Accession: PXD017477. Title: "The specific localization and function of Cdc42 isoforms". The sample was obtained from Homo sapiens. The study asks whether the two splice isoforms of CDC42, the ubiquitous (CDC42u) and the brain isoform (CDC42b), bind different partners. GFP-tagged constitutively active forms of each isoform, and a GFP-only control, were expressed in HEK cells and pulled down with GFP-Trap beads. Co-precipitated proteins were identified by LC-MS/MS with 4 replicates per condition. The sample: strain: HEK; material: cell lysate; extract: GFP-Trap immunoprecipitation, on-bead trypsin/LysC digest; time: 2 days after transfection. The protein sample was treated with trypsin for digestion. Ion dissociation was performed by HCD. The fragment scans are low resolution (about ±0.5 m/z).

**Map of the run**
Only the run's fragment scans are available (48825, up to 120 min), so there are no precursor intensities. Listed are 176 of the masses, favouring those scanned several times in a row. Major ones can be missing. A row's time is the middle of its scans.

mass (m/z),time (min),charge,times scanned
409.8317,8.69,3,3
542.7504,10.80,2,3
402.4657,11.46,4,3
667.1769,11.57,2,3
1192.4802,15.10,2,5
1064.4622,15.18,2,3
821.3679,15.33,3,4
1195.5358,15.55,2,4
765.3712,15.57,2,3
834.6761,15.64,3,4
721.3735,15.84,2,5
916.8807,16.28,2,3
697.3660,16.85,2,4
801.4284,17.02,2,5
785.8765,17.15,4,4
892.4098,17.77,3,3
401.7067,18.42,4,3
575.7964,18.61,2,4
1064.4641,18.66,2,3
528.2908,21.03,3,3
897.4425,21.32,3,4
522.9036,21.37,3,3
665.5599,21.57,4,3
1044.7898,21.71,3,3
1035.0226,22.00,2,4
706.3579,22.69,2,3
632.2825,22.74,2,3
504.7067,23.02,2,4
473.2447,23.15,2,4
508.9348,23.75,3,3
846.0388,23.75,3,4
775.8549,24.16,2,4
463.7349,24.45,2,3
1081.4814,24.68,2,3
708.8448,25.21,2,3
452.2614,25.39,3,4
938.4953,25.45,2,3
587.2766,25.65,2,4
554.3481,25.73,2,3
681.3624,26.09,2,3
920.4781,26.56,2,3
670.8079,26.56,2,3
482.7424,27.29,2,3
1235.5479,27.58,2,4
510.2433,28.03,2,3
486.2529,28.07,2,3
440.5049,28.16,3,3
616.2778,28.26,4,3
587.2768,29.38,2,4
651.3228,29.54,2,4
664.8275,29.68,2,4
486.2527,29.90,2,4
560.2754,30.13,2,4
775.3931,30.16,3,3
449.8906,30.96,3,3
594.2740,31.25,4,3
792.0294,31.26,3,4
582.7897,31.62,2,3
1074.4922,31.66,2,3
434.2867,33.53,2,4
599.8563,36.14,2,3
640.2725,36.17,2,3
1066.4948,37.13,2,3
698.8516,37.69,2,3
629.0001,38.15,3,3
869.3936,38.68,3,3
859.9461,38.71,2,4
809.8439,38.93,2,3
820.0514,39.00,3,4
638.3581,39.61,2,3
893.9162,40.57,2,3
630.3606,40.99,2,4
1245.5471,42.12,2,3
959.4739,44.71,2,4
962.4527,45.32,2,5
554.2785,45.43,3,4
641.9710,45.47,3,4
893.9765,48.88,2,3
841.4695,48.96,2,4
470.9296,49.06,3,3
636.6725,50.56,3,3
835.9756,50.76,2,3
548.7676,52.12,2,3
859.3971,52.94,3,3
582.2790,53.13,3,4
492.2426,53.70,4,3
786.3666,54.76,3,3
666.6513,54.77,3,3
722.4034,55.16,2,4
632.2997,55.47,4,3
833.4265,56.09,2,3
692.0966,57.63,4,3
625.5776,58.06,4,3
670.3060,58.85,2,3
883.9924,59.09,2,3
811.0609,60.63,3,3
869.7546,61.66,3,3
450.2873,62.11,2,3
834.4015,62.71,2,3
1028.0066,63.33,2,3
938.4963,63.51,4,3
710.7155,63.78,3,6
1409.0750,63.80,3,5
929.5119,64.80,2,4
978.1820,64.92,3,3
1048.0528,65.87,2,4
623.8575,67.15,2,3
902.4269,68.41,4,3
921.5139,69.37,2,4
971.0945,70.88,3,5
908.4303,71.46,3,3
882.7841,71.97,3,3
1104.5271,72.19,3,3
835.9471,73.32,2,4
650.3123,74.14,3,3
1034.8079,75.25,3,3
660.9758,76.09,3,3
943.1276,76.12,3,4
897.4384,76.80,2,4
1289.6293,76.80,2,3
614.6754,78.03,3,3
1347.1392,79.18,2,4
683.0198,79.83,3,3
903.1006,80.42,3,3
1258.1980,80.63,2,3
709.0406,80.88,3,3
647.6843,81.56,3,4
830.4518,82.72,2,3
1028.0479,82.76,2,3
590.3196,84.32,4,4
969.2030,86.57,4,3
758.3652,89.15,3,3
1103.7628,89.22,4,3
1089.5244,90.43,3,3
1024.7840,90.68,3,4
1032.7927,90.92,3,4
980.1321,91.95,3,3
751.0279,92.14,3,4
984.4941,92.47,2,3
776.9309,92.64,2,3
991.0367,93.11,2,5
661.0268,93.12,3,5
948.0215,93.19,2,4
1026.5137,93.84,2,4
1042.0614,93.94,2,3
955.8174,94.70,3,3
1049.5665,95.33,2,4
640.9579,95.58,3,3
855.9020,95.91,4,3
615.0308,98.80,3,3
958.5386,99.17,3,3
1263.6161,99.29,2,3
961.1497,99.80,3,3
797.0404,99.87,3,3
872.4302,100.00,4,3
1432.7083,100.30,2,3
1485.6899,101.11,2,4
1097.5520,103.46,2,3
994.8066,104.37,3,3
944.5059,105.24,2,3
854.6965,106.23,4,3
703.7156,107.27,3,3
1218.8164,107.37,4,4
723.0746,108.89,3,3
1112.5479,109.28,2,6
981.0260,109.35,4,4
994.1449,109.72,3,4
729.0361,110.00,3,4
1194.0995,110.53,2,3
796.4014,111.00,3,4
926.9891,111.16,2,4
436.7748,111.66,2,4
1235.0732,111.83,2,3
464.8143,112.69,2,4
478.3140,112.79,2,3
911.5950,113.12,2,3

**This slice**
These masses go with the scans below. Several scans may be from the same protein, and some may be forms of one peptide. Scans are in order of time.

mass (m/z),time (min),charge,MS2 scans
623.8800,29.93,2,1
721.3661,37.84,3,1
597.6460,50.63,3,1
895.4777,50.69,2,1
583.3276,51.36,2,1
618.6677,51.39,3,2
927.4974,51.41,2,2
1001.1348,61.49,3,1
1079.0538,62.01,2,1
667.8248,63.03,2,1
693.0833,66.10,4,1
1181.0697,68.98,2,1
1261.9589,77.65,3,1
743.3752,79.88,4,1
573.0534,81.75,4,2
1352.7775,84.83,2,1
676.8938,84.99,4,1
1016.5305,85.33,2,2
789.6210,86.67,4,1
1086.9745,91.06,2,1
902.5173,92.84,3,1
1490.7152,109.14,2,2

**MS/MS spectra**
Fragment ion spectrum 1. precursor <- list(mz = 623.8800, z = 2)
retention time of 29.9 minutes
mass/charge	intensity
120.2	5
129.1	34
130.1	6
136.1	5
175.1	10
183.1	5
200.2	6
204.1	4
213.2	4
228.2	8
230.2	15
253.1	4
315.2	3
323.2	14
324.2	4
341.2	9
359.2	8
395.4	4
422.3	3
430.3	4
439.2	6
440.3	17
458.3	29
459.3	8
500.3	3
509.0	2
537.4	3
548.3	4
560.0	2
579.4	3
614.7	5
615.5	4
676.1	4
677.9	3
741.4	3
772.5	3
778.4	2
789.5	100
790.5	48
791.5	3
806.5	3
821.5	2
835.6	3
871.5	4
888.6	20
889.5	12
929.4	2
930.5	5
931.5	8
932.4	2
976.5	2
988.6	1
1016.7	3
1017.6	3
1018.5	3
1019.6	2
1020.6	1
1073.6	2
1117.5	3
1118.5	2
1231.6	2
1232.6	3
Peak labels: 175.1 (y1); 579.4 (y4); 789.5 (y6); 395.4 (y6^2); 888.6 (y7); 1016.7 (y8); 509.0 (y8^2); 130.1 (b1); 359.2 (b3); 458.3 (b4); 772.5 (y6-NH3); 871.5 (y7-NH3); 213.2 (b2-H2O); 341.2 (b3-H2O); 440.3 (b4-H2O); 430.3 (a4); 136.1 (imm Y); 459.3 (b4+i); 790.5 (y6+i); 889.5 (y7+i)
ID: [Acetyl]-STKVPIYLKR (prob. 0.99)
From: Cdc42 effector protein 2 (CDC42EP2, O14613)

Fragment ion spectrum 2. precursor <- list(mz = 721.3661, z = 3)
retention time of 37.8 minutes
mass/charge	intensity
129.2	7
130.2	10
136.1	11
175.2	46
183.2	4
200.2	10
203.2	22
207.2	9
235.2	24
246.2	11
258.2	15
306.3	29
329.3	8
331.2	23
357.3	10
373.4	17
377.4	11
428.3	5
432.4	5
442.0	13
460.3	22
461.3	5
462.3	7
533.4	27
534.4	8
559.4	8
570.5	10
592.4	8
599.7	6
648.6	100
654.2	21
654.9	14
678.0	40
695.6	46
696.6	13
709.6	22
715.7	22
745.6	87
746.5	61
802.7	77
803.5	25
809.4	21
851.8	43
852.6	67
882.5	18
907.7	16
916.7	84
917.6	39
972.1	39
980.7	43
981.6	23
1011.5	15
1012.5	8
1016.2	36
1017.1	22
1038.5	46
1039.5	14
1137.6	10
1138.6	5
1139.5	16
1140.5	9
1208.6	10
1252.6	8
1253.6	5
Peak labels: 175.2 (y1); 462.3 (y3); 533.4 (y4); 745.6 (y6); 373.4 (y6^2); 882.5 (y7); 442.0 (y7^2); 1011.5 (y8); 1139.5 (y9); 570.5 (y9^2); 695.6 (y11^2); 802.7 (y13^2); 851.8 (y14^2); 916.7 (y15^2); 980.7 (y16^2); 654.2 (y16^3); 1016.2 (y17^2); 678.0 (y17^3); 203.2 (b2); 331.2 (b3); 460.3 (b4); 559.4 (b5); 709.6 (b12^2); 258.2 (y2-H2O); 907.7 (y15-H2O^2); 432.4 (a4); 715.7 (p-H2O^3); 461.3 (b4+i); 534.4 (y4+i); 1012.5 (y8+i); 1140.5 (y9+i)
ID: MAQEVLTHLKEHPDAWTR (prob. 0.99)
From: Exportin-1 (XPO1, O14980)

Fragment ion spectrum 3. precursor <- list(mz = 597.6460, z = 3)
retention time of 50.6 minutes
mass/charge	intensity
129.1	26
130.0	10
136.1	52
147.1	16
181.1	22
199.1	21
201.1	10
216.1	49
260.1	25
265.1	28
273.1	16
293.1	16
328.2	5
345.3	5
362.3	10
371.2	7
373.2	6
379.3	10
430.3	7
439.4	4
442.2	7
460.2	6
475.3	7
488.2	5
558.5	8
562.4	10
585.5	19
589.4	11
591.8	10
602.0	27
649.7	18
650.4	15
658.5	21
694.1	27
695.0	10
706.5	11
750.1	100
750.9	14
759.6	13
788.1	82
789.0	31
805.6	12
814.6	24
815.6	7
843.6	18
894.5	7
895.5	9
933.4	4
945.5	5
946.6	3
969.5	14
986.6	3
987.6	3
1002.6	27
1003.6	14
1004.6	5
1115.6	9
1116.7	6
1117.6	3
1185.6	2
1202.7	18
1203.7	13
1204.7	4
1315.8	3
Peak labels: 147.1 (y1); 362.3 (y3); 589.4 (y5); 945.5 (y8); 1002.6 (y9); 1115.6 (y10); 558.5 (y10^2); 1202.7 (y11); 602.0 (y11^2); 1315.8 (y12); 439.4 (y12^3); 694.1 (y13^2); 759.6 (y14^2); 788.1 (y15^2); 216.1 (b2); 273.1 (b3); 129.1 (y1-H2O); 345.3 (y3-NH3); 1185.6 (y11-NH3); 199.1 (b2-NH3); 658.5 (y12^2 or b13^2); 946.6 (y8+i); 1003.6 (y9+i); 1116.7 (y10+i); 1203.7 (y11+i)
ID: SQGMALSLGDKINLSQK at M+1 (prob. 0.25)
From: Coatomer subunit beta (COPB1, P53618), if the peptide is right

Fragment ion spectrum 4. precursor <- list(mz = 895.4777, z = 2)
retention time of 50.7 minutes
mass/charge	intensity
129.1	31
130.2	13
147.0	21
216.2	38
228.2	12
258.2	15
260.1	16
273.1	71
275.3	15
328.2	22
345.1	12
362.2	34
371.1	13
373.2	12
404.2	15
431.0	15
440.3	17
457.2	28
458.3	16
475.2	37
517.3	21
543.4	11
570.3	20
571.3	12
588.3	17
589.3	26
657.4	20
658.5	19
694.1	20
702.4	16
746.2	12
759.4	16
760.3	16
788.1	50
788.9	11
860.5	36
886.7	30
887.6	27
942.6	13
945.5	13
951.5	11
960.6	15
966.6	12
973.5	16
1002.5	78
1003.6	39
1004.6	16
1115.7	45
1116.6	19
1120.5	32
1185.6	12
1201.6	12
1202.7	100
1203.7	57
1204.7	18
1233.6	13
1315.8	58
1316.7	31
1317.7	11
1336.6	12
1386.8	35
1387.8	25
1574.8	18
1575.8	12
Peak labels: 147.0 (y1); 275.3 (y2); 362.2 (y3); 589.3 (y5); 702.4 (y6); 945.5 (y8); 1002.5 (y9); 1115.7 (y10); 1202.7 (y11); 1315.8 (y12); 1386.8 (y13); 694.1 (y13^2); 759.4 (y14^2); 1574.8 (y15); 788.1 (y15^2); 216.2 (b2); 273.1 (b3); 404.2 (b4); 588.3 (b6); 1201.6 (b12); 129.1 (y1-H2O); 258.2 (y2-NH3); 345.1 (y3-NH3); 1185.6 (y11-NH3); 570.3 (b6-H2O); 657.4 (b7-H2O); 457.2 (y4-H2O or b5-H2O); 475.2 (y4 or b5); 886.7 (p-H2O^2); 1003.6 (y9+i); 1116.6 (y10+i); 1203.7 (y11+i); 1316.7 (y12+i); 1387.8 (y13+i); 1575.8 (y15+i)
ID: SQGMALSLGDKINLSQK (prob. 0.99)
From: Coatomer subunit beta (COPB1, P53618)

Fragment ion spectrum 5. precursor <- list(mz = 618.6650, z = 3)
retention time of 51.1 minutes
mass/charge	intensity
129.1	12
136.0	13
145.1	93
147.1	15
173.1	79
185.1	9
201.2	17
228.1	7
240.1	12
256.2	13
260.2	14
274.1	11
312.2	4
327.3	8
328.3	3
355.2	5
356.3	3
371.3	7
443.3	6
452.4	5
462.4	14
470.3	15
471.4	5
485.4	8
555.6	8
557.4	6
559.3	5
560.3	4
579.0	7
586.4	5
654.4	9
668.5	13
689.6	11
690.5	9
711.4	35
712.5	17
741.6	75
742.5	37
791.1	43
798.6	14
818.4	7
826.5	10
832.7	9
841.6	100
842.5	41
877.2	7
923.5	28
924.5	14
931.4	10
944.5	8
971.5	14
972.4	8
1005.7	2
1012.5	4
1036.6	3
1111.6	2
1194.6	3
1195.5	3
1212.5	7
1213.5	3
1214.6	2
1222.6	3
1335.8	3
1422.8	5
Peak labels: 147.1 (y1); 260.2 (y2); 470.3 (y4); 557.4 (y5); 654.4 (y6); 711.4 (y7); 826.5 (y8); 923.5 (y9); 462.4 (y9^2); 1036.6 (y10); 791.1 (y15^2); 841.6 (y16^2); 877.2 (y17^2); 173.1 (b2); 274.1 (b3); 818.4 (b8); 931.4 (b9); 129.1 (y1-H2O); 452.4 (y4-H2O); 832.7 (y16-H2O^2); 256.2 (b3-H2O); 145.1 (a2); 555.6 (y16-H2O^3 or y16-NH3^3); 741.6 (y14^2 or b15^2); 471.4 (y4+i); 712.5 (y7+i); 924.5 (y9+i)
ID: TATVCGRELPDGPSPLLK (prob. 0.90)
From: Cdc42 effector protein 2 (CDC42EP2, O14613)

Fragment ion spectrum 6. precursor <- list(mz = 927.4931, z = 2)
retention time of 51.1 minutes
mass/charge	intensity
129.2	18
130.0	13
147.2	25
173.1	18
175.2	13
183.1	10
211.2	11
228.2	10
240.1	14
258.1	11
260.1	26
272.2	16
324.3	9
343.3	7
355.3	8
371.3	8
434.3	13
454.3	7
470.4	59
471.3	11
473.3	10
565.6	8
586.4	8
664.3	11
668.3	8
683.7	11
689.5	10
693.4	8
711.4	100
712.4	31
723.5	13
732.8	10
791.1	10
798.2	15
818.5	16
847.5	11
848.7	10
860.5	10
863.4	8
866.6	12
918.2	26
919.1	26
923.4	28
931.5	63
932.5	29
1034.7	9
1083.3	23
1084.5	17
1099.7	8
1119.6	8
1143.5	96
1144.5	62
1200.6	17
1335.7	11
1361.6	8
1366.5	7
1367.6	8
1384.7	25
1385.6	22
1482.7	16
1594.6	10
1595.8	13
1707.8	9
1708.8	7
Same neutral mass as scan 5, in a different charge state and at about the same time. Recurring here: scan 5's b8, b9, y1, y2, y4, y7, y9 and y15^2.
Peak labels: 147.2 (y1); 260.1 (y2); 470.4 (y4); 711.4 (y7); 923.4 (y9); 791.1 (y15^2); 173.1 (b2); 818.5 (b8); 931.5 (b9); 1143.5 (b11); 1200.6 (b12); 1384.7 (b14); 1594.6 (b16); 1707.8 (b17); 129.2 (y1-H2O); 693.4 (y7-H2O); 1361.6 (y13-NH3); 1366.5 (b14-H2O); 1367.6 (b14-NH3); 355.3 (y3-H2O or b4-H2O); 471.3 (y4+i); 712.4 (y7+i); 932.5 (b9+i); 1144.5 (b11+i); 1385.6 (b14+i); 1708.8 (b17+i)
ID: TATVCGRELPDGPSPLLK (prob. 0.90)
From: Cdc42 effector protein 2 (CDC42EP2, O14613)

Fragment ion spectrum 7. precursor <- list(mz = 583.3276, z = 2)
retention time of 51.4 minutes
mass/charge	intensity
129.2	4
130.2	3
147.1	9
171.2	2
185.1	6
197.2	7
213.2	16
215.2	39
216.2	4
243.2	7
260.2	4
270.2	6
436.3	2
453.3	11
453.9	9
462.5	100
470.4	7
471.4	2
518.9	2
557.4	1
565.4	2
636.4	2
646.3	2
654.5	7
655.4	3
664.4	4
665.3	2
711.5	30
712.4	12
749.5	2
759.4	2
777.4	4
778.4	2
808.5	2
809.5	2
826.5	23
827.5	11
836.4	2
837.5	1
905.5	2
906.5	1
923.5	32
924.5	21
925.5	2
Compared with scan 6, this peptide measures about 688.33 Da lighter. Recurring here: scan 6's y1, y2, y4, y7 and y9.
Peak labels: 147.1 (y1); 260.2 (y2); 470.4 (y4); 654.5 (y6); 711.5 (y7); 826.5 (y8); 923.5 (y9); 462.5 (y9^2); 129.2 (y1-H2O); 270.2 (y5-H2O^2); 808.5 (y8-H2O); 215.2 (a2); 453.3 (y4-NH3 or y9-H2O^2); 471.4 (y4+i); 655.4 (y6+i); 712.4 (y7+i); 827.5 (y8+i); 924.5 (y9+i)
ID: ELPDGPSPLLK (prob. 0.99)
From: Cdc42 effector protein 2 (CDC42EP2, O14613)

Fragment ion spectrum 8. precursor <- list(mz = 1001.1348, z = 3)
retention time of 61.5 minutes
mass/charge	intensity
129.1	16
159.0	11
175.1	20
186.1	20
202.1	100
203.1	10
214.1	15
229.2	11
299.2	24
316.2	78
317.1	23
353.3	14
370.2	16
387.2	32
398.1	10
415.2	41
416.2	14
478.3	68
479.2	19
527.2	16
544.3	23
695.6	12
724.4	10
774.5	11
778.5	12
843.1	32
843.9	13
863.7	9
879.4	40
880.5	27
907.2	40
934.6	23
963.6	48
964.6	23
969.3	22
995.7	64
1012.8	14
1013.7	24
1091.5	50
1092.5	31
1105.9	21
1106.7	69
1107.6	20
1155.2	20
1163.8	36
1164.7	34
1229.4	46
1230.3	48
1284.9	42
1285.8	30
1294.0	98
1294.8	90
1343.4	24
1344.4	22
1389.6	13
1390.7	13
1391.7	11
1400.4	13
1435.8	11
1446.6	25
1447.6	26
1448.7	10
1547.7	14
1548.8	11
Peak labels: 175.1 (y1); 478.3 (y4); 879.4 (y8); 1091.5 (y10); 1389.6 (y13); 695.6 (y13^2); 1446.6 (y14); 1547.7 (y15); 774.5 (y15^2); 843.1 (y16^2); 907.2 (y17^2); 963.6 (y18^2); 1105.9 (y20^2); 1163.8 (y21^2); 1229.4 (y22^2); 1294.0 (y23^2); 1343.4 (y24^2); 1400.4 (y25^2); 202.1 (b2); 316.2 (b3); 415.2 (b4); 544.3 (b5); 299.2 (b3-NH3); 398.1 (b4-NH3); 527.2 (b5-NH3); 387.2 (a4); 159.0 (imm W); 416.2 (b4+i); 479.2 (y4+i); 880.5 (y8+i); 1092.5 (y10+i); 1390.7 (y13+i); 1447.6 (y14+i); 1548.8 (y15+i)
ID: SNNVEMDWVLKHTGPNSPDTANDGFVR at M+1 (prob. 0.85)
From: Heterogeneous nuclear ribonucleoprotein H (HNRNPH1, P31943)

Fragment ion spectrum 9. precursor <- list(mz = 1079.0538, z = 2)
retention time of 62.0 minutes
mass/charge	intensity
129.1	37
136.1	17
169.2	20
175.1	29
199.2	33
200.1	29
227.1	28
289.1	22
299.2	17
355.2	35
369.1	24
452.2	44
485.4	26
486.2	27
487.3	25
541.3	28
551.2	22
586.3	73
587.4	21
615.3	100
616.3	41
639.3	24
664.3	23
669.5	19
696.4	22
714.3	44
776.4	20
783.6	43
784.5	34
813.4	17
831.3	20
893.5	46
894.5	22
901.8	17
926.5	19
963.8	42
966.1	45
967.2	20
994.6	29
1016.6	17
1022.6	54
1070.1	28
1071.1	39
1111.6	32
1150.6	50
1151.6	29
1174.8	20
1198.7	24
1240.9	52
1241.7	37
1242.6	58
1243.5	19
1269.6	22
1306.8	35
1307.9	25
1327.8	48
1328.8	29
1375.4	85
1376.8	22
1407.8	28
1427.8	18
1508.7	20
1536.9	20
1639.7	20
Peak labels: 175.1 (y1); 289.1 (y3); 452.2 (y4); 551.2 (y5); 664.3 (y6); 893.5 (y9); 1022.6 (y10); 1150.6 (y11); 1306.8 (y13); 1407.8 (y14); 1536.9 (y15); 1639.7 (y16); 966.1 (y18^2); 227.1 (b2); 355.2 (b3); 199.2 (a2); 1070.1 (p-H2O^2); 136.1 (imm Y); 894.5 (y9+i); 1151.6 (y11+i); 1307.9 (y13+i)
ID: LLQYCETGVKEGATLVYGGR (prob. 0.90)
From: Mitochondrial 10-formyltetrahydrofolate dehydrogenase (ALDH1L2, Q3SY69)

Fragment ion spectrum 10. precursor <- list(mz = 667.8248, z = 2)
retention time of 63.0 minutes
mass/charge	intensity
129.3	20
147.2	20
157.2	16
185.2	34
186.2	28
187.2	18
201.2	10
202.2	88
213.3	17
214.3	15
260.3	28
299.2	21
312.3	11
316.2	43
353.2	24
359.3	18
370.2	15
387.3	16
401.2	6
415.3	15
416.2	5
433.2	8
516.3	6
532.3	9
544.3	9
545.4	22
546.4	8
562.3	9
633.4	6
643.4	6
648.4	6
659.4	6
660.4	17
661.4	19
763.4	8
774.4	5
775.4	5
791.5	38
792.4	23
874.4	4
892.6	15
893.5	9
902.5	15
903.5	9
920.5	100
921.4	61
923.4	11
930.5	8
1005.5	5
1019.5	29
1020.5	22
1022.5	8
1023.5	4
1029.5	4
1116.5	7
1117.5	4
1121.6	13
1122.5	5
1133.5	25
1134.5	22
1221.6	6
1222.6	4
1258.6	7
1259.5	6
Peak labels: 147.2 (y1); 260.3 (y2); 359.3 (y3); 545.4 (y4); 660.4 (y5); 791.5 (y6); 920.5 (y7); 1019.5 (y8); 1133.5 (y9); 202.2 (b2); 316.2 (b3); 415.3 (b4); 544.3 (b5); 643.4 (y5-NH3); 774.4 (y6-NH3); 902.5 (y7-H2O); 1116.5 (y9-NH3); 185.2 (b2-NH3); 299.2 (b3-NH3); 516.3 (a5); 387.3 (a4 or y6-H2O^2); 416.2 (b4+i); 546.4 (y4+i); 792.4 (y6+i); 921.4 (y7+i); 1020.5 (y8+i); 1117.5 (y9-NH3+i); 1134.5 (y9+i)
ID: SNNVEMDWVLK (prob. 0.99)
From: Heterogeneous nuclear ribonucleoprotein H (HNRNPH1, P31943)

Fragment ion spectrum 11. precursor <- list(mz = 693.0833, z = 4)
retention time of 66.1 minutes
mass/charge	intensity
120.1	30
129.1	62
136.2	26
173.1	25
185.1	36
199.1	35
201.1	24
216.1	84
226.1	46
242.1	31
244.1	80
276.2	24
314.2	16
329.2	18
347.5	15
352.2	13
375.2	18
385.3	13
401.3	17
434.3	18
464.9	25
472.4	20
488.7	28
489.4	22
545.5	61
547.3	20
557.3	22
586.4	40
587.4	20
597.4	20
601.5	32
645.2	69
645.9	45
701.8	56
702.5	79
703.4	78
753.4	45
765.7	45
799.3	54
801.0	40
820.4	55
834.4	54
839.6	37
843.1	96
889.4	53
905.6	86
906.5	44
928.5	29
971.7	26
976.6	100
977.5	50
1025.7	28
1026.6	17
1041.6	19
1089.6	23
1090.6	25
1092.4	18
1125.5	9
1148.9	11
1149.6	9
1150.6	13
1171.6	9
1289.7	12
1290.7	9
Peak labels: 703.4 (y6); 834.4 (y7); 905.6 (y8); 976.6 (y9); 488.7 (y9^2); 1089.6 (y10); 545.5 (y10^2); 1289.7 (y12); 645.2 (y12^2); 701.8 (y13^2); 765.7 (y14^2); 839.6 (y15^2); 1025.7 (y18^2); 799.3 (y21^3); 843.1 (y22^3); 244.1 (b2); 375.2 (b3); 1092.4 (b9); 129.1 (y1-H2O); 226.1 (b2-H2O); 216.1 (a2); 120.1 (imm F); 906.5 (y8+i); 977.5 (y9+i); 1290.7 (y12+i)
ID: NEMNCKEDQFQLSLLAAMGNTQRK (prob. 0.90)
From: Coatomer subunit beta (COPB1, P53618)

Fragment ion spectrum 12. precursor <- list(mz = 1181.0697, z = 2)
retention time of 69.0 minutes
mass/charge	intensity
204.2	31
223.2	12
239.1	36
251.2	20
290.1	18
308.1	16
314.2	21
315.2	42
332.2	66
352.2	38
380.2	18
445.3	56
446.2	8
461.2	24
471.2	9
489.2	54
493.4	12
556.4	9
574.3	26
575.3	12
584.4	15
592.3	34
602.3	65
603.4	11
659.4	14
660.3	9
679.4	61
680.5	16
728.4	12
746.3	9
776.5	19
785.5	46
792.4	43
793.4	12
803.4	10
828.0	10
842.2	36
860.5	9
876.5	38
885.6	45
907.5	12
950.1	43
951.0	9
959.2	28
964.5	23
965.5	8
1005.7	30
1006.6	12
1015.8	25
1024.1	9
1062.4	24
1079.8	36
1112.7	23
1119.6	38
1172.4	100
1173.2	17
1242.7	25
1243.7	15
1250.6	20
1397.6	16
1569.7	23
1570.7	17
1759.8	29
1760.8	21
Peak labels: 204.2 (y2); 332.2 (y3); 445.3 (y4); 592.3 (y5); 679.4 (y6); 792.4 (y7); 907.5 (y8); 964.5 (y9); 1242.7 (y11); 1759.8 (y18); 1005.7 (y20^2); 1112.7 (y22^2); 239.1 (b2); 352.2 (b3); 489.2 (b4); 602.3 (b5); 659.4 (b6); 746.3 (b7); 803.4 (b8); 860.5 (b9); 1119.6 (b12); 1250.6 (b13); 1397.6 (b14); 1569.7 (b16); 842.2 (b17^2); 885.6 (b18^2); 959.2 (b19^2); 314.2 (y3-H2O); 315.2 (y3-NH3); 471.2 (b4-H2O); 584.4 (b5-H2O); 728.4 (b7-H2O); 461.2 (a4); 574.3 (a5 or y5-H2O); 785.5 (b16^2 or b8-H2O); 1172.4 (p-H2O^2); 446.2 (y4+i); 603.4 (b5+i); 680.5 (y6+i); 793.4 (y7+i); 965.5 (y9+i); 1243.7 (y11+i); 1570.7 (b16+i); 1760.8 (y18+i)
ID: HTIHIGSGGGSDMFGDISFLQGK (prob. 0.99)
From: Cdc42 effector protein 2 (CDC42EP2, O14613)

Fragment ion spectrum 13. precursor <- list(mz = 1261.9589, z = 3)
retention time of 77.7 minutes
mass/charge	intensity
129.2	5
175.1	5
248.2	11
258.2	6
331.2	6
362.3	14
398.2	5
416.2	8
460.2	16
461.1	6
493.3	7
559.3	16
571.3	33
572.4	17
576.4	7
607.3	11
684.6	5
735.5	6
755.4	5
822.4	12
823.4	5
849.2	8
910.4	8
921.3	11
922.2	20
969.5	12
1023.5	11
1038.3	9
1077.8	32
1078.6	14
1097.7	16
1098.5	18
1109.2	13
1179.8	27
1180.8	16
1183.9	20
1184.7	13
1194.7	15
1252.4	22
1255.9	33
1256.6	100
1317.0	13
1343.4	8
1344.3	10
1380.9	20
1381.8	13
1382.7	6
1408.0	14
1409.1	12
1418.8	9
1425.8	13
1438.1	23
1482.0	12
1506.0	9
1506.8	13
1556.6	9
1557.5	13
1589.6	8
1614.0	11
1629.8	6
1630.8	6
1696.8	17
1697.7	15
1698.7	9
Peak labels: 248.2 (y2); 362.3 (y3); 493.3 (y4); 607.3 (y5); 735.5 (y6); 822.4 (y7); 969.5 (y8); 1098.5 (y9); 1425.8 (y12); 1077.8 (y18^2); 1183.9 (y20^2); 1252.4 (y21^2); 1317.0 (y22^2); 1380.9 (y23^2); 1506.0 (y25^2); 1556.6 (y26^2); 331.2 (b3); 460.2 (b4); 559.3 (b5); 910.4 (b8); 1023.5 (b9); 576.4 (b10^2); 1629.8 (b14); 1179.8 (b20^2); 1343.4 (b23^2); 1408.0 (b24^2); 1097.7 (b28^3); 129.2 (y1-H2O); 755.4 (b7-H2O); 175.1 (a2); 1194.7 (y30^3 or y10-NH3); 1255.9 (p-H2O^3); 461.1 (b4+i); 823.4 (y7+i); 1630.8 (b14+i)
ID: MAQEVLTHLKEHPDAWTRVDTILEFSQNMNTK at M+1 (prob. 0.80)
From: Exportin-1 (XPO1, O14980), if the peptide is right

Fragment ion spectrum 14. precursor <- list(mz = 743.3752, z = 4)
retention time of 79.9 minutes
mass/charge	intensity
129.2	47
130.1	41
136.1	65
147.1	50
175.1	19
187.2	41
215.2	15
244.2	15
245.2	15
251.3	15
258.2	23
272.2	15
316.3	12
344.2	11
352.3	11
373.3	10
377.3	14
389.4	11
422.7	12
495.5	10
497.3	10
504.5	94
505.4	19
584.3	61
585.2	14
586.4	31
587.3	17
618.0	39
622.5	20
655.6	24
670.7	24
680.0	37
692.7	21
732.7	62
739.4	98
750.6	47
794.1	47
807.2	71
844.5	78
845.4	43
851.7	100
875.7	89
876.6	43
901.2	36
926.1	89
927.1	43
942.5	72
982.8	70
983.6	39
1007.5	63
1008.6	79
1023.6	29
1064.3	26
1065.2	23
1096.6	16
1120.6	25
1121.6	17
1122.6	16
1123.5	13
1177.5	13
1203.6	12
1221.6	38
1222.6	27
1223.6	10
Peak labels: 147.1 (y1); 377.3 (y3); 389.4 (y6^2); 750.6 (y12^2); 807.2 (y13^2); 926.1 (y15^2); 618.0 (y15^3); 1064.3 (y17^2); 373.3 (b6^2); 844.5 (b7); 422.7 (b7^2); 1120.6 (b9); 680.0 (b11^2); 794.1 (b13^2); 942.5 (b23^3); 129.2 (y1-H2O); 258.2 (y2-H2O); 504.5 (b8^2 or y8^2); 584.3 (y14^3 or b14^3); 655.6 (y16^3 or b16^3); 875.7 (y14^2 or b14^2); 982.8 (y16^2 or b16^2); 1007.5 (y8 or b8); 1203.6 (b10-H2O or y10-H2O); 1221.6 (y10 or b10); 136.1 (imm Y); 845.4 (b7+i); 1121.6 (b9+i)
ID: NMRETLVYLTHLDYVDTERIMTEK (prob. 0.99)
From: Exportin-1 (XPO1, O14980)

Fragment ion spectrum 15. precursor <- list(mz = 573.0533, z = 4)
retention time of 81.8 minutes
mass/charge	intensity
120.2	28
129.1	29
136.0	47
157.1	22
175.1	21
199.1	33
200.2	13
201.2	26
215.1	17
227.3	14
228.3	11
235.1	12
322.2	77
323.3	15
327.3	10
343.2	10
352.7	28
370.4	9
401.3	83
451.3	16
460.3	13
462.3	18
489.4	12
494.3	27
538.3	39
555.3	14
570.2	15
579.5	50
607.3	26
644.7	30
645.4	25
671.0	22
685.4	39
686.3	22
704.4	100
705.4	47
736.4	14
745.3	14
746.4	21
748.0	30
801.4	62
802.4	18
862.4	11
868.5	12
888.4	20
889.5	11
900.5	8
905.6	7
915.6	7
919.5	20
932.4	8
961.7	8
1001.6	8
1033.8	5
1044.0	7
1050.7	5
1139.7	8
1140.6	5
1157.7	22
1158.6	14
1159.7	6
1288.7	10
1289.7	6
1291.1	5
Peak labels: 175.1 (y1); 322.2 (y2); 494.3 (y4); 607.3 (y5); 704.4 (y6); 352.7 (y6^2); 801.4 (y7); 401.3 (y7^2); 888.4 (y8); 1001.6 (y9); 868.5 (b7); 1157.7 (b10); 579.5 (b10^2); 1288.7 (b11); 745.3 (b13^2); 157.1 (y1-H2O); 343.2 (a3); 120.2 (imm F); 705.4 (y6+i); 802.4 (y7+i); 889.5 (y8+i); 1158.6 (b10+i); 1289.7 (b11+i)
ID: EKLRDLLSSDMISPPLGDFR (prob. 0.99)
From: Cdc42 effector protein 2 (CDC42EP2, O14613)

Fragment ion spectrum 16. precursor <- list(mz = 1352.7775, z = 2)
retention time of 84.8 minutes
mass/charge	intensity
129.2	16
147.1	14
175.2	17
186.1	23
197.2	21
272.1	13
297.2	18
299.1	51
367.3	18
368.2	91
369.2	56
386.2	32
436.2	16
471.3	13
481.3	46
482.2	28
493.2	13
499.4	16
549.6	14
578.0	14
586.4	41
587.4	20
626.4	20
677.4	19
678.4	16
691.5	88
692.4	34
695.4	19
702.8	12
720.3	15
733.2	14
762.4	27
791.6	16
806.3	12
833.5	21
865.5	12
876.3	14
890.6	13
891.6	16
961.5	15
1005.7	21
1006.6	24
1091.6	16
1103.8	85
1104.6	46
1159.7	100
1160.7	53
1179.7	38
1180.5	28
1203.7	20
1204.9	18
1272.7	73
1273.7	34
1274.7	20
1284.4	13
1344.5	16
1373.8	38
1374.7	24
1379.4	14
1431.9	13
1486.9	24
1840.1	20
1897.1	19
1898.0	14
Peak labels: 175.2 (y1); 272.1 (y2); 691.5 (y6); 762.4 (y7); 890.6 (y8); 961.5 (y9); 1159.7 (y11); 1272.7 (y12); 1373.8 (y13); 1486.9 (y14); 1840.1 (y18); 1897.1 (y19); 1005.7 (y20^2); 1103.8 (y22^2); 1203.7 (y24^2); 186.1 (b2); 299.1 (b3); 386.2 (b4); 499.4 (b5); 695.4 (b7); 865.5 (b9); 368.2 (b4-H2O); 481.3 (b5-H2O); 677.4 (b7-H2O); 791.6 (b8-NH3); 471.3 (a5); 692.4 (y6+i); 1160.7 (y11+i); 1273.7 (y12+i); 1374.7 (y13+i); 1898.0 (y19+i)
ID: NAISLPVIGGPQALTLPTAQAPPKPPR (prob. 0.99)
From: Cdc42 effector protein 2 (CDC42EP2, O14613)

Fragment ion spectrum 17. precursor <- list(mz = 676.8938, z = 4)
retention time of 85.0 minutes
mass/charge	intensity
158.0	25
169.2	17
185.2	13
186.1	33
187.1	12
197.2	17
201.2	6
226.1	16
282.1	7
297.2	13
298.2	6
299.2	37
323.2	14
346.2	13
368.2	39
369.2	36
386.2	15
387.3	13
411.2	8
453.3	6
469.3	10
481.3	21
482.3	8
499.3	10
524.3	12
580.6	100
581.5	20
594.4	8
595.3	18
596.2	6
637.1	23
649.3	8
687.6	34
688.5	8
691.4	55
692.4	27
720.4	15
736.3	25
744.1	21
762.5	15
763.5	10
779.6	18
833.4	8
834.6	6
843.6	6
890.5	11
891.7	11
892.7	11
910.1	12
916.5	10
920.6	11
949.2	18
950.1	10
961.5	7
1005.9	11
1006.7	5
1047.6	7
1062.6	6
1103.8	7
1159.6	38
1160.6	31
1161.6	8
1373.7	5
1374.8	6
Same neutral mass as scan 16, in a different charge state and at about the same time. The peaks in common include scan 16's y6, y7, y8, y9, y11, y13, y20^2 and y22^2.
Peak labels: 369.2 (y3); 185.2 (y3^2); 594.4 (y5); 691.4 (y6); 346.2 (y6^2); 762.5 (y7); 890.5 (y8); 961.5 (y9); 1062.6 (y10); 1159.6 (y11); 580.6 (y11^2); 637.1 (y12^2); 1373.7 (y13); 687.6 (y13^2); 744.1 (y14^2); 779.6 (y15^2); 843.6 (y16^2); 595.3 (y17^3); 920.6 (y18^2); 949.2 (y19^2); 1005.9 (y20^2); 1103.8 (y22^2); 736.3 (y22^3); 186.1 (b2); 299.2 (b3); 386.2 (b4); 499.3 (b5); 169.2 (b2-NH3); 282.1 (b3-NH3); 368.2 (b4-H2O); 158.0 (a2 or y1-NH3); 481.3 (b5-H2O or y9^2); 692.4 (y6+i); 1160.6 (y11+i)
ID: NAISLPVIGGPQALTLPTAQAPPKPPR (prob. 0.99)
From: Cdc42 effector protein 2 (CDC42EP2, O14613)

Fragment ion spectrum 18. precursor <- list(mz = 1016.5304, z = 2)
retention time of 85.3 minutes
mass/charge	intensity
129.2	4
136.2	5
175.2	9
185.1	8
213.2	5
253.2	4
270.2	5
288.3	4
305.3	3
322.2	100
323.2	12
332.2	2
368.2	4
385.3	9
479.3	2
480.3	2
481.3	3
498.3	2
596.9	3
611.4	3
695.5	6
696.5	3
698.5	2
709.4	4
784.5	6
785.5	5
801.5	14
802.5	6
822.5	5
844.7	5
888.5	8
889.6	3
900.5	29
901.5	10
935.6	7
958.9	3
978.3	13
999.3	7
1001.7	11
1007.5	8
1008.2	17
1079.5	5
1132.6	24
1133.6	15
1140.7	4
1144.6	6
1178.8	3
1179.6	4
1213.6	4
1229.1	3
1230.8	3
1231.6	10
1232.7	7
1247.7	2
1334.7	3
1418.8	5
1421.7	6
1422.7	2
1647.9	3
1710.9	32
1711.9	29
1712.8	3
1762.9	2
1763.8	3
Against scan 15, this peptide measures about 257.14 Da lighter. The peaks in common include that scan's y1, y2, y7, y8 and y9. Moved by the same mass: scan 15's b7 to 611.4 (b5 here), b10 to 900.5 (b8 here).
Peak labels: 175.2 (y1); 322.2 (y2); 801.5 (y7); 888.5 (y8); 1001.7 (y9); 1132.6 (y10); 1247.7 (y11); 1334.7 (y12); 1421.7 (y13); 1647.9 (y15); 1762.9 (y16); 270.2 (b2); 385.3 (b3); 498.3 (b4); 611.4 (b5); 698.5 (b6); 785.5 (b7); 900.5 (b8); 1144.6 (b10); 1231.6 (b11); 1710.9 (b16); 305.3 (y2-NH3); 784.5 (y7-NH3); 253.2 (b2-NH3); 368.2 (b3-NH3); 480.3 (b4-H2O); 481.3 (b4-NH3); 1213.6 (b11-H2O); 1007.5 (p-H2O^2); 802.5 (y7+i); 889.6 (y8+i); 901.5 (b8+i); 1133.6 (y10+i); 1232.7 (b11+i); 1422.7 (y13+i); 1711.9 (b16+i); 1763.8 (y16+i)
ID: LRDLLSSDMISPPLGDFR (prob. 0.99)
From: Cdc42 effector protein 2 (CDC42EP2, O14613)

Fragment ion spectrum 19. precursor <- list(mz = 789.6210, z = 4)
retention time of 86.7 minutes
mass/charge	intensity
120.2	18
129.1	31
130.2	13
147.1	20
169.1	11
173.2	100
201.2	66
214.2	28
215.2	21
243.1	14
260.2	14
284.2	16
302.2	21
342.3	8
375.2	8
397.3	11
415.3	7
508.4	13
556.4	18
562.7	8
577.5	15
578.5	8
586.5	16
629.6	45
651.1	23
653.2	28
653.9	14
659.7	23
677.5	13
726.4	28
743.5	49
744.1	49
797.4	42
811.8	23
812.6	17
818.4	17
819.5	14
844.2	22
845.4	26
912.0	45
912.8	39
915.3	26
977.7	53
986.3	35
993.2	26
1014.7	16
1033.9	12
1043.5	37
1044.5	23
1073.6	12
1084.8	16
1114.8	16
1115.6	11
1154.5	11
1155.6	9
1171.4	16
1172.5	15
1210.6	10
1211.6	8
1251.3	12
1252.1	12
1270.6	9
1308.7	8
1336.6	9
Peak labels: 147.1 (y1); 260.2 (y2); 508.4 (y4); 726.4 (y6); 797.4 (y7); 1043.5 (y9); 1171.4 (y10); 586.5 (y10^2); 1270.6 (y11); 1251.3 (y21^2); 986.3 (y25^3); 201.2 (b2); 629.6 (b16^3); 993.2 (b17^2); 1114.8 (b19^2); 743.5 (b19^3); 845.4 (b22^3); 129.1 (y1-H2O); 243.1 (y2-NH3); 1154.5 (y10-NH3); 397.3 (b4-NH3); 173.2 (a2); 120.2 (imm F); 1044.5 (y9+i); 1155.6 (y10-NH3+i)
ID: TVVNKLFEFMHETHDGVQDMACDTFIK (prob. 0.90)
From: Exportin-1 (XPO1, O14980)

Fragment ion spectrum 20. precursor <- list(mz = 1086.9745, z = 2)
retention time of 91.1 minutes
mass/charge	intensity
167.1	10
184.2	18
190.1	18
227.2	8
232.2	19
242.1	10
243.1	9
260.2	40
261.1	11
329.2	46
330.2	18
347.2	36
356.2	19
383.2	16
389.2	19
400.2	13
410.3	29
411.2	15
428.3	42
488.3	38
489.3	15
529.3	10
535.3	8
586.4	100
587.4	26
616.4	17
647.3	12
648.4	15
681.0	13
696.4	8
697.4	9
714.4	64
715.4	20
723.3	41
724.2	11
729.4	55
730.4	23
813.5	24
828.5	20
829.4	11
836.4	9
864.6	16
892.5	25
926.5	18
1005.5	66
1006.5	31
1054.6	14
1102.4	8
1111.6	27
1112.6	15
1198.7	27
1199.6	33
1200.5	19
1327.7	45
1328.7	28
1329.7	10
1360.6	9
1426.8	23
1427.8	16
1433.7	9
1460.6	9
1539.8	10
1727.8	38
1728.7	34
Peak labels: 723.3 (y6); 836.4 (y7); 1102.4 (y9); 1199.6 (y10); 1460.6 (y12); 1727.8 (y15); 864.6 (y15^2); 260.2 (b2); 347.2 (b3); 648.4 (y11-H2O^2); 242.1 (b2-H2O); 329.2 (b3-H2O); 428.3 (b4-H2O); 696.4 (b7-NH3); 1054.6 (b10-NH3); 1433.7 (b13-NH3); 232.2 (a2); 724.2 (y6+i); 1200.5 (y10+i); 1728.7 (y15+i)
ID: QMSVPGIFNPHEIPEEMCD (prob. 0.90)
From: Exportin-1 (XPO1, O14980)

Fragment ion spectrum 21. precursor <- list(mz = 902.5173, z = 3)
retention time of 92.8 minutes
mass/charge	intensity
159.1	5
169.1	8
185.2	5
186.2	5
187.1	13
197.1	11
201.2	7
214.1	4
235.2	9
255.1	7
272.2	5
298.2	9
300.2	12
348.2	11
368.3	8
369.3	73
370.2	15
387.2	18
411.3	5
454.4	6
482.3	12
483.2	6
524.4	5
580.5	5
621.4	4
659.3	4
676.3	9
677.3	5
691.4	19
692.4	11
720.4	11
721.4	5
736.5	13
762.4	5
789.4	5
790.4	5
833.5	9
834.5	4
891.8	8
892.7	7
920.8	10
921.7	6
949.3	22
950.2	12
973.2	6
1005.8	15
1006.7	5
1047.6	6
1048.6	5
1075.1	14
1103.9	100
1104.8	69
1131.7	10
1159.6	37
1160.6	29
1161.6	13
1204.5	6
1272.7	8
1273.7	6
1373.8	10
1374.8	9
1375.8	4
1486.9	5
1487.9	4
Relative to scan 17, this peptide measures about 0.98 Da heavier. Recurring here: that scan's y7, y11, y13, y18^2, y19^2, y20^2, y22^2 and y22^3.
Peak labels: 369.3 (y3); 185.2 (y3^2); 298.2 (y5^2); 691.4 (y6); 762.4 (y7); 1159.6 (y11); 1272.7 (y12); 1373.8 (y13); 1486.9 (y14); 920.8 (y18^2); 949.3 (y19^2); 1005.8 (y20^2); 1103.9 (y22^2); 736.5 (y22^3); 187.1 (b2); 300.2 (b3); 387.2 (b4); 255.1 (y2-NH3); 169.1 (b2-H2O); 482.3 (b5-H2O); 1047.6 (b22-H2O^2); 159.1 (a2); 692.4 (y6+i); 1160.6 (y11+i); 1273.7 (y12+i); 1374.8 (y13+i); 1487.9 (y14+i)
ID: N[Deamidated]AISLPVIGGPQALTLPTAQAPPKPPR (prob. 0.90)
From: Cdc42 effector protein 2 (CDC42EP2, O14613)

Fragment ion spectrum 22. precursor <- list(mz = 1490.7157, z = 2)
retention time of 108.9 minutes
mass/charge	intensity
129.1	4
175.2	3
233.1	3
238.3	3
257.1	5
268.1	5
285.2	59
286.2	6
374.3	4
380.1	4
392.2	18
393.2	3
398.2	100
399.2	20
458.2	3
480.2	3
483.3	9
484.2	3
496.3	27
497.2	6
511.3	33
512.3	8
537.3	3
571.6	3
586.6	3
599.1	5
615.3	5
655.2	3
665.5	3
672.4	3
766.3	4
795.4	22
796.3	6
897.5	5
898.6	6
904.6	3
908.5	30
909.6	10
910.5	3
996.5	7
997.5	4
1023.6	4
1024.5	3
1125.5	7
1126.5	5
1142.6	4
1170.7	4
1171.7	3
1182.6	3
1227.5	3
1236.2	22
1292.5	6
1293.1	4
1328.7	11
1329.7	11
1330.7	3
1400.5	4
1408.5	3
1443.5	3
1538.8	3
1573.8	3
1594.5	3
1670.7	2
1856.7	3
Peak labels: 175.2 (y1); 795.4 (y6); 908.5 (y7); 1023.6 (y8); 1170.7 (y9); 1328.7 (y11); 285.2 (b2); 398.2 (b3); 511.3 (b4); 766.3 (b7); 897.5 (b8); 996.5 (b9); 1125.5 (b10); 1182.6 (b11); 268.1 (b2-NH3); 380.1 (b3-H2O); 257.1 (a2); 483.3 (a4); 399.2 (b3+i); 512.3 (b4+i); 796.3 (y6+i); 909.6 (y7+i); 997.5 (b9+i); 1024.5 (y8+i); 1126.5 (b10+i); 1171.7 (y9+i); 1329.7 (y11+i)
ID: FHLLPGTMVEGPEEDGTFDLPFQFTR (prob. 0.99)
From: Cdc42 effector protein 2 (CDC42EP2, O14613)

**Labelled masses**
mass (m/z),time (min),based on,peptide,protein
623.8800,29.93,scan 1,[Acetyl]-STKVPIYLKR,CDC42EP2
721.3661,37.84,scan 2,MAQEVLTHLKEHPDAWTR,XPO1
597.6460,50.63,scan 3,SQGMALSLGDKINLSQK at M+1 (only a guess),"COPB1, if the peptide is right"
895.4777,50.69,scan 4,SQGMALSLGDKINLSQK,COPB1
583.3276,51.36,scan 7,ELPDGPSPLLK,CDC42EP2
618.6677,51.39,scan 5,TATVCGRELPDGPSPLLK,CDC42EP2
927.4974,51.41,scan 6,TATVCGRELPDGPSPLLK,CDC42EP2
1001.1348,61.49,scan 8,SNNVEMDWVLKHTGPNSPDTANDGFVR at M+1,HNRNPH1
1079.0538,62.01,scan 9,LLQYCETGVKEGATLVYGGR,ALDH1L2
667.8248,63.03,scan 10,SNNVEMDWVLK,HNRNPH1
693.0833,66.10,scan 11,NEMNCKEDQFQLSLLAAMGNTQRK,COPB1
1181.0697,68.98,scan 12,HTIHIGSGGGSDMFGDISFLQGK,CDC42EP2
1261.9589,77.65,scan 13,MAQEVLTHLKEHPDAWTRVDTILEFSQNMNTK at M+1 (uncertain),"XPO1, if the peptide is right"
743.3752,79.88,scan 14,NMRETLVYLTHLDYVDTERIMTEK,XPO1
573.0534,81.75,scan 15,EKLRDLLSSDMISPPLGDFR,CDC42EP2
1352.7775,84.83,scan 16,NAISLPVIGGPQALTLPTAQAPPKPPR,CDC42EP2
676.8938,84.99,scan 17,NAISLPVIGGPQALTLPTAQAPPKPPR,CDC42EP2
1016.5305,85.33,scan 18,LRDLLSSDMISPPLGDFR,CDC42EP2
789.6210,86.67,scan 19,TVVNKLFEFMHETHDGVQDMACDTFIK,XPO1
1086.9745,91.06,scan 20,QMSVPGIFNPHEIPEEMCD,XPO1
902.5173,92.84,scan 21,N[Deamidated]AISLPVIGGPQALTLPTAQAPPKPPR,CDC42EP2
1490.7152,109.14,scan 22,FHLLPGTMVEGPEEDGTFDLPFQFTR,CDC42EP2

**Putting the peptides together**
- Scans 1, 5, 6, 7, 12, 15, 16, 17, 18, 21 and 22: 8 peptides of Cdc42 effector protein 2 (CDC42EP2, O14613). These scans cover residues 2-11 and 19-132 of its 210 residues.
- Scans 2, 14, 19 and 20: 4 peptides of Exportin-1 (XPO1, O14980). These scans cover residues 45-62, 456-479, 564-590 and 1053-1071 of its 1071 residues. Scan 13 may belong here too.
- Scans 4 and 11: 2 peptides of Coatomer subunit beta (COPB1, P53618). These scans cover residues 680-703 and 933-949 of its 953 residues. Scan 3 may belong here too.
- Scans 8 and 10: 2 peptides of Heterogeneous nuclear ribonucleoprotein H (HNRNPH1, P31943). These scans cover residues 88-114 of its 449 residues.